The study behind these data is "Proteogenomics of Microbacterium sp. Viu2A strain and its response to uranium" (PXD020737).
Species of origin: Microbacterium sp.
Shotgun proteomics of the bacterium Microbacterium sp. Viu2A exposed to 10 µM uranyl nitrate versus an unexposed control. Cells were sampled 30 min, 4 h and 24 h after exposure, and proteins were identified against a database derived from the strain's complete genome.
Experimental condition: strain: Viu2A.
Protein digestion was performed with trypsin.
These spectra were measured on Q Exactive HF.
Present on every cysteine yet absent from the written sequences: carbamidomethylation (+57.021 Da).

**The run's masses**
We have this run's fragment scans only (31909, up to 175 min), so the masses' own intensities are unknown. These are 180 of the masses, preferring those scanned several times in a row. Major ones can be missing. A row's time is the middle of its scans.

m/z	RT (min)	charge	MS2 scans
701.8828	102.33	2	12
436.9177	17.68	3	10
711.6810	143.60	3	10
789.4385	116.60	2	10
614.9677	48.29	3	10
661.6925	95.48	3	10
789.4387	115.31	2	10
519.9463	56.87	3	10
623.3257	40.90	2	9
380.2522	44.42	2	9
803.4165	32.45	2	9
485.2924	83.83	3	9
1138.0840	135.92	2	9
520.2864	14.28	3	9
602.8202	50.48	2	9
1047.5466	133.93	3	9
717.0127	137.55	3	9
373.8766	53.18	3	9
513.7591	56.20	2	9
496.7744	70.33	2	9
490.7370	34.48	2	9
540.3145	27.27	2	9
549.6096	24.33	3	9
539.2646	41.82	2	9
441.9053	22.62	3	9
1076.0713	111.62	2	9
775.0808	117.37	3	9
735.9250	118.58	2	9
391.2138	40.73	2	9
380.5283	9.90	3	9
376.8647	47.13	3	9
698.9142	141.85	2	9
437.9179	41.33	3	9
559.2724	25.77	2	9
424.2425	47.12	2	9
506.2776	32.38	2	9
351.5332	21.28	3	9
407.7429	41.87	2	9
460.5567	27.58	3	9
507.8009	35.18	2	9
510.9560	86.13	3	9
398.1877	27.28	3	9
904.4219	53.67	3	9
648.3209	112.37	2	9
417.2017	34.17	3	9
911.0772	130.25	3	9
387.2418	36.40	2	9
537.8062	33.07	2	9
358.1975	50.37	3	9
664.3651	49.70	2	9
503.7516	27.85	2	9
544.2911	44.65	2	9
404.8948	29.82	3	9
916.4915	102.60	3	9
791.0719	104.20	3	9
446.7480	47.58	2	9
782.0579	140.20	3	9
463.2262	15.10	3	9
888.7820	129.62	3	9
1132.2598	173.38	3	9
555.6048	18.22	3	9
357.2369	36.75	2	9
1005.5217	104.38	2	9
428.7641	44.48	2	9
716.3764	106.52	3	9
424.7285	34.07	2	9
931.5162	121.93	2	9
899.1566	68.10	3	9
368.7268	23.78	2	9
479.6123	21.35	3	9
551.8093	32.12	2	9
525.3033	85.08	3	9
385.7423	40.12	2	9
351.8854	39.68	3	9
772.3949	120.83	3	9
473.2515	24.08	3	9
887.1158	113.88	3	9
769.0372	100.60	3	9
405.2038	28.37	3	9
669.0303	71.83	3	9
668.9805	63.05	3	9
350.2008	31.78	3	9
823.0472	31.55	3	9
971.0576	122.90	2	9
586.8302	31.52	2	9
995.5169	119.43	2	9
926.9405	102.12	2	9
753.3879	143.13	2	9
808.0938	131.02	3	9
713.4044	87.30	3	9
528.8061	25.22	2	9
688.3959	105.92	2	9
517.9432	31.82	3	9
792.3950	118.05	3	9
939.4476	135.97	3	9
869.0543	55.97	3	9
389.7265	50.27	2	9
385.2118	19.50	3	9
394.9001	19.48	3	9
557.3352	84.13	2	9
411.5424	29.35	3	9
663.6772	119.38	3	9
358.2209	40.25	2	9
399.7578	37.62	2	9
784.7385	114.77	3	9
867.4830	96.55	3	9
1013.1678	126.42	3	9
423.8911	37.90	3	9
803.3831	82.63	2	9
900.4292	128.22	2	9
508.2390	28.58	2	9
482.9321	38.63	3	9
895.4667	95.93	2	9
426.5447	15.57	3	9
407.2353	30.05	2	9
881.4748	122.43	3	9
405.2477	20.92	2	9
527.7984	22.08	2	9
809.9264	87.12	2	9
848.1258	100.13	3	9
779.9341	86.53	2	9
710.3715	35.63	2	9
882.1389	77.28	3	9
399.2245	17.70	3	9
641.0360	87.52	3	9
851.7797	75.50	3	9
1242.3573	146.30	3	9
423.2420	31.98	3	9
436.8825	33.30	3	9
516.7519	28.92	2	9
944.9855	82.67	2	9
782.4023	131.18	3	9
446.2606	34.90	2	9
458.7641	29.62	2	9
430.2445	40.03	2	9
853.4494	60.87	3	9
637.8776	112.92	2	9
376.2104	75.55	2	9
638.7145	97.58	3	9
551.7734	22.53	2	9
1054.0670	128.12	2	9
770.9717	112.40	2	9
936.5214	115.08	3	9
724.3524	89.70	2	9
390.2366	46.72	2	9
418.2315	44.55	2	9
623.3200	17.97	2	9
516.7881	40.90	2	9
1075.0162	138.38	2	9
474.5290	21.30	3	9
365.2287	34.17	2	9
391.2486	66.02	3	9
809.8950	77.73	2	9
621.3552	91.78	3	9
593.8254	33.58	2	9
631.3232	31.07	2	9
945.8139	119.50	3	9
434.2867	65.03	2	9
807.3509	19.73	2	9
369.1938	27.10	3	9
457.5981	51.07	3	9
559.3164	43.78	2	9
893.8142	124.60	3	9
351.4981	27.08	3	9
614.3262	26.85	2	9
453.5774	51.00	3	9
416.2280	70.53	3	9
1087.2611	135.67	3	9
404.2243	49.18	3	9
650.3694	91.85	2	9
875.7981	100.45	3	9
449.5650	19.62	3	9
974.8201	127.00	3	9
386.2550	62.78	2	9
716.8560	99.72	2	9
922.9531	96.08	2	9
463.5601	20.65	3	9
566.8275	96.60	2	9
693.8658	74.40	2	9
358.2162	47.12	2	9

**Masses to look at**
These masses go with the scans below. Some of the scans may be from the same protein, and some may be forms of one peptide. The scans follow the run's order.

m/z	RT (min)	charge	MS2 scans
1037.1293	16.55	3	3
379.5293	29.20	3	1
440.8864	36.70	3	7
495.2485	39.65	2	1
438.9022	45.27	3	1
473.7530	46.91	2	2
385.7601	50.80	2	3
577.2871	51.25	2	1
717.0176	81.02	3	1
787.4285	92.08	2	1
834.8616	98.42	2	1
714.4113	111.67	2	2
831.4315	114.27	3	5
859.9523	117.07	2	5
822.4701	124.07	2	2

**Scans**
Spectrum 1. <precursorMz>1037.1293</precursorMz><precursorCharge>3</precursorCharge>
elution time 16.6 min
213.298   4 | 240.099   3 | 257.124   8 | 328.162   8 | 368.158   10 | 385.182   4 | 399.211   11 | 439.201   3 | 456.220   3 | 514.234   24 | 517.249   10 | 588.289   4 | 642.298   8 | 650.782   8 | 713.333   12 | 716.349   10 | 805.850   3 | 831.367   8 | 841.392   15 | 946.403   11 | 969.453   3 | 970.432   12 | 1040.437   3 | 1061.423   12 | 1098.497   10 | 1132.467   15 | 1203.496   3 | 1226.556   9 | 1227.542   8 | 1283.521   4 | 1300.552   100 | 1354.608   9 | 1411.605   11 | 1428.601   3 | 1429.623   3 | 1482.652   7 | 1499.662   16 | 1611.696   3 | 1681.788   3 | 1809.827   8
Proposed peptides: none found

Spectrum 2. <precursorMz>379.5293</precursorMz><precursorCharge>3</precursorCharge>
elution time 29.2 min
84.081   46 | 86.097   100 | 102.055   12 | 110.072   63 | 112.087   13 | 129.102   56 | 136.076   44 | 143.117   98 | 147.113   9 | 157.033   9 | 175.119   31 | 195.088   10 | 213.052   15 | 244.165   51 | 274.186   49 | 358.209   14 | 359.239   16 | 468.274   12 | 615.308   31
Proposed peptides: unidentified

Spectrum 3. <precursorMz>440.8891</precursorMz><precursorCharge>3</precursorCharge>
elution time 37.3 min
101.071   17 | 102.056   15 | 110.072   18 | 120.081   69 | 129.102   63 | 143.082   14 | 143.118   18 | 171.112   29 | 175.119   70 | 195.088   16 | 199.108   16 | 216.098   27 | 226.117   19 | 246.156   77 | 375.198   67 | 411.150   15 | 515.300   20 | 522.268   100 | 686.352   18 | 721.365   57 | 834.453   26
Proposed peptides:
1. NEDKIAQFEAR (prob. 0.99)
Fragment annotation: y4 = 522.268, y2 = 246.156, y1 = 175.119, imm. F = 120.081, y3 = 375.198, y6 = 721.365, a2 = 216.098, y7 = 834.453, imm. Q = 101.071, imm. E = 102.056

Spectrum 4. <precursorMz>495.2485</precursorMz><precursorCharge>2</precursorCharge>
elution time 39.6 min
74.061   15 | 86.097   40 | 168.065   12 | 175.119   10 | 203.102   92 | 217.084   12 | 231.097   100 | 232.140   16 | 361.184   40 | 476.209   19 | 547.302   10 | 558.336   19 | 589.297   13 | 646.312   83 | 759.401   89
Proposed peptides:
1. TELGLDEGR (prob. 0.99)
Fragment annotation: b2 = 231.097, a2 = 203.102, y7 = 759.401, y6 = 646.312, imm. L/I = 86.097, y3 = 361.184, y4 = 476.209, y2 = 232.140, a1 = 74.061, y5 = 589.297, y1 = 175.119

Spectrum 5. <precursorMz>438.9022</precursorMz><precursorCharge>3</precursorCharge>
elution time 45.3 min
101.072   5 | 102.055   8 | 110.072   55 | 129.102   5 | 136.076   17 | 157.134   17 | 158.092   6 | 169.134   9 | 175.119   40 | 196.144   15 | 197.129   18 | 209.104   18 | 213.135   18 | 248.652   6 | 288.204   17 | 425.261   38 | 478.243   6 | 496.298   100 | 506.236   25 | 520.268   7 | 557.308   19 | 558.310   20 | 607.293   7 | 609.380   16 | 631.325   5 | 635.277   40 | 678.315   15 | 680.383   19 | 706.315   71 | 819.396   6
Proposed peptides:
1. DRAYEAIAHIR (prob. 0.99)
Fragment annotation: y4 = 496.298, b6 = 706.315, imm. H = 110.072, y1 = 175.119, b5 = 635.277, y3 = 425.261, b4 = 506.236, internal AH = 209.104, y3^2+ = 213.135, y2 = 288.204, imm. Y = 136.076, y5 = 609.380, a6 = 678.315, imm. E = 102.055, y4^2+ = 248.652, b7 = 819.396, y1-NH3 = 158.092, a4 = 478.243

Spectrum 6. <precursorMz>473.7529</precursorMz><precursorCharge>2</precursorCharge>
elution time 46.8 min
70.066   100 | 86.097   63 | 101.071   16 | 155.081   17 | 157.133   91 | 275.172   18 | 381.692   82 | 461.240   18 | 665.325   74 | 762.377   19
Proposed peptides:
1. ALPGFGEQK (prob. 0.99)
Fragment annotation: imm. P = 70.066, a2 = 157.133, y7^2+ = 381.692, y6 = 665.325, imm. L/I = 86.097, y7 = 762.377, y2 = 275.172, y4 = 461.240, internal PG = 155.081, imm. Q = 101.071

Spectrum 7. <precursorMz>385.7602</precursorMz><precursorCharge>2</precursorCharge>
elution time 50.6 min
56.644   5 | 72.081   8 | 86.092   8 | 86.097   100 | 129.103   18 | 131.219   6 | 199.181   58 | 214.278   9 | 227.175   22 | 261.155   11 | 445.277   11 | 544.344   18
Proposed peptides:
1. ILIVANK (prob. 0.90)
Fragment annotation: imm. L/I = 86.097, a2 = 199.181, b2 = 227.175, y1-H2O = 129.103, y5 = 544.344, y2 = 261.155, imm. V = 72.081

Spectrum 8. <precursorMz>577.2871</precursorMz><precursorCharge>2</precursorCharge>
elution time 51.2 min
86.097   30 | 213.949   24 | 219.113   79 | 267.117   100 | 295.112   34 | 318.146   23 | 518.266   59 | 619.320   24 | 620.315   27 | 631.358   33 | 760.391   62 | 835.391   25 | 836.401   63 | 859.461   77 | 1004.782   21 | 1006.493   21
Proposed peptides:
1. YMVELASGQR (prob. 0.90)
Fragment annotation: a2 = 267.117, y8 = 859.461, y7 = 760.391, y5 = 518.266, b2 = 295.112, y6 = 631.358, imm. L/I = 86.097

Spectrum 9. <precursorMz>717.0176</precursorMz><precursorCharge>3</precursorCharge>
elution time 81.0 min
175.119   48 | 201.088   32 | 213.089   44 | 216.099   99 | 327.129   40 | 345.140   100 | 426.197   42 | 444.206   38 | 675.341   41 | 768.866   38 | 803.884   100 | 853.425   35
Proposed peptides:
1. SGAEVVAADFSPGMLAEGERR (prob. 0.90)
Fragment annotation: b4 = 345.140, y15^2+ = 803.884, b3 = 216.099, y1 = 175.119, b5-H2O = 426.197, y12^2+ = 675.341, b4-H2O = 327.129, b5 = 444.206, y16^2+ = 853.425, internal AE = 201.088

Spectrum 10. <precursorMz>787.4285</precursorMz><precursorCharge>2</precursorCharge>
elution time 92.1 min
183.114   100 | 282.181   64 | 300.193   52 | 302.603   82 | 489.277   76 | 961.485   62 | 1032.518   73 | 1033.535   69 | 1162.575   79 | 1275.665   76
Proposed peptides:
1. VTVLEAEETLGGSIR (prob. 0.90)
Fragment annotation: b2-H2O = 183.114, y5 = 489.277, y10 = 1032.518, b3-H2O = 282.181, y9 = 961.485, b3 = 300.193

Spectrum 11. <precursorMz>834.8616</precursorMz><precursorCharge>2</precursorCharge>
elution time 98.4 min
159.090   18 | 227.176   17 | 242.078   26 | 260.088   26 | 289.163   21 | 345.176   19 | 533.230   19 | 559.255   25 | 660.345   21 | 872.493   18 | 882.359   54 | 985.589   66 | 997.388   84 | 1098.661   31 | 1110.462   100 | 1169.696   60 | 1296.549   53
Proposed peptides:
1. GSDLWLDSFDEDNR (prob. 0.99)
Fragment annotation: y9 = 1110.462, y8 = 997.388, y7 = 882.359, y10 = 1296.549, b3-H2O = 242.078, b3 = 260.088, b5 = 559.255, y2 = 289.163, y4 = 533.230, imm. W = 159.090
Likely interfering peptide: TGNNLAIIVLAAGQGTR [z=2] - y7 = 660.345, y9 = 872.493, y11 = 1098.661, y12 = 1169.696

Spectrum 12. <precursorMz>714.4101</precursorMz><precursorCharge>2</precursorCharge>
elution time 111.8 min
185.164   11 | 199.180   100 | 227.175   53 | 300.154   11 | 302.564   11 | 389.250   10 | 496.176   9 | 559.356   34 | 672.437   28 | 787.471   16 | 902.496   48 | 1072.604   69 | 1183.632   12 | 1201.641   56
Proposed peptides:
1. LLEGLDDIGLTLR (prob. 0.99)
Fragment annotation: a2 = 199.180, y10 = 1072.604, y11 = 1201.641, b2 = 227.175, y8 = 902.496, y5 = 559.356, y6 = 672.437, y7 = 787.471, y11-H2O = 1183.632, internal LEG = 300.154, y3 = 389.250

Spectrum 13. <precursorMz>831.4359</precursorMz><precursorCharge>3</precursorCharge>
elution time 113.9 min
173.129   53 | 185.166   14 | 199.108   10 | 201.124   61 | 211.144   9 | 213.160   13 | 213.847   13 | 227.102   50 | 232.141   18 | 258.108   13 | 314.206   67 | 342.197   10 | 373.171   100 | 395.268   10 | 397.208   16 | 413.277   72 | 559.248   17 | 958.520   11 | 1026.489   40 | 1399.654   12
Proposed peptides:
1. SILVVPLGESVPDEQKEIWPEQ (prob. 0.60)
Fragment annotation: y3 = 373.171, b4 = 413.277, b3 = 314.206, b2 = 201.124, a2 = 173.129, internal PE = 227.102, y4 = 559.248, internal PLGE = 397.208, internal LV-CO = 185.166, internal LV = 213.160, y2-H2O = 258.108, b18-H2O^2+ = 958.520, internal PE-CO = 199.108, b4-H2O = 395.268, internal PL = 211.144

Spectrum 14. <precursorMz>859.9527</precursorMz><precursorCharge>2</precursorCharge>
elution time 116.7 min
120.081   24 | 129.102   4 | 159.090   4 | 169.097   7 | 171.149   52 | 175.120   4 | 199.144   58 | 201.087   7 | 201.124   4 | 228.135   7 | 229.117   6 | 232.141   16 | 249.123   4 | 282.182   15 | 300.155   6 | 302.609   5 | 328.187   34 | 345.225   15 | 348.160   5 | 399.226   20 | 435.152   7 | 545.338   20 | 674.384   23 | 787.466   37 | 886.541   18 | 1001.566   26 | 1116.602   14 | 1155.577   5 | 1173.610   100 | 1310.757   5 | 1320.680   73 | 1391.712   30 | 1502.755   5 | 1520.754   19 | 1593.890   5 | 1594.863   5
Proposed peptides:
1. VVEAFGDDVLETVIGR (prob. 0.99)
Fragment annotation: y11 = 1173.610, y12 = 1320.680, b2 = 199.144, a2 = 171.149, y7 = 787.466, b3 = 328.187, y13 = 1391.712, y9 = 1001.566, imm. F = 120.081, y6 = 674.384, y5 = 545.338, b4 = 399.226, y14 = 1520.754, y8 = 886.541, y2 = 232.141, y3 = 345.225, y10 = 1116.602, internal EA = 201.087, internal FGDD = 435.152, internal VEA = 300.155, internal VE = 229.117, y14-H2O = 1502.755, internal TV = 201.124, y1 = 175.120

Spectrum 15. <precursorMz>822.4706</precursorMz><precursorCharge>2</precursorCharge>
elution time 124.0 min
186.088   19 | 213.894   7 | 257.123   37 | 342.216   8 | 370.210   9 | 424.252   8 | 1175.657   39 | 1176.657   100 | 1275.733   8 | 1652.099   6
Proposed peptides:
1. GQALVPTWLAFSVVR (prob. 0.90)
Fragment annotation: y10 = 1175.657, b3 = 257.123, b2 = 186.088, b4 = 370.210, a4 = 342.216

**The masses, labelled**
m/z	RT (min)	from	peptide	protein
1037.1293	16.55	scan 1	unlabelled	-
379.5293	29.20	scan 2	unlabelled	-
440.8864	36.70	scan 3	NEDKIAQFEAR	leuD
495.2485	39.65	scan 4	TELGLDEGR	HAD family phosphatase (A0AAD3X0W6)
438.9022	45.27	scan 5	DRAYEAIAHIR	purD
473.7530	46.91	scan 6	ALPGFGEQK	Fe-S cluster assembly protein HesB (A0AAJ6AML5)
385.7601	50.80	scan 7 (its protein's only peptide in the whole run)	ILIVANK	Type I restriction endonuclease subunit R (A0AAD3WZ33) (rests on one peptide)
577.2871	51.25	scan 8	YMVELASGQR	HAD family phosphatase (A0AAD3X0W6)
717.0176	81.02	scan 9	SGAEVVAADFSPGMLAEGERR	menG
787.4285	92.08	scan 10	VTVLEAEETLGGSIR	FAD-dependent oxidoreductase (A0AAD3ZYK8)
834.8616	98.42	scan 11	GSDLWLDSFDEDNR	Glycosyl transferase (A0AAD4A058)
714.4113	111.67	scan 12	LLEGLDDIGLTLR	leuD
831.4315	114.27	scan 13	SILVVPLGESVPDEQKEIWPEQ (uncertain)	Universal stress protein (A0ACD4B7J3), if the peptide is right
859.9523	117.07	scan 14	VVEAFGDDVLETVIGR	Chromosome partitioning ATPase (A0A4Y4B9E9)
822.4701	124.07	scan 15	GQALVPTWLAFSVVR	DNA topoisomerase 1 (A0A4Y4B4J7)

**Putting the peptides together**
- Scans 3 and 12: 2 peptides of 3-isopropylmalate dehydratase small subunit (leuD, A0ACD4B1Q0, Microbacterium maritypicum). These scans cover residues 163-186 of its 198 residues.
- Scans 4 and 8: 2 peptides of HAD family phosphatase (F6W70_12570, A0AAD3X0W6, Microbacterium maritypicum). These scans cover residues 107-116 and 198-206 of its 273 residues.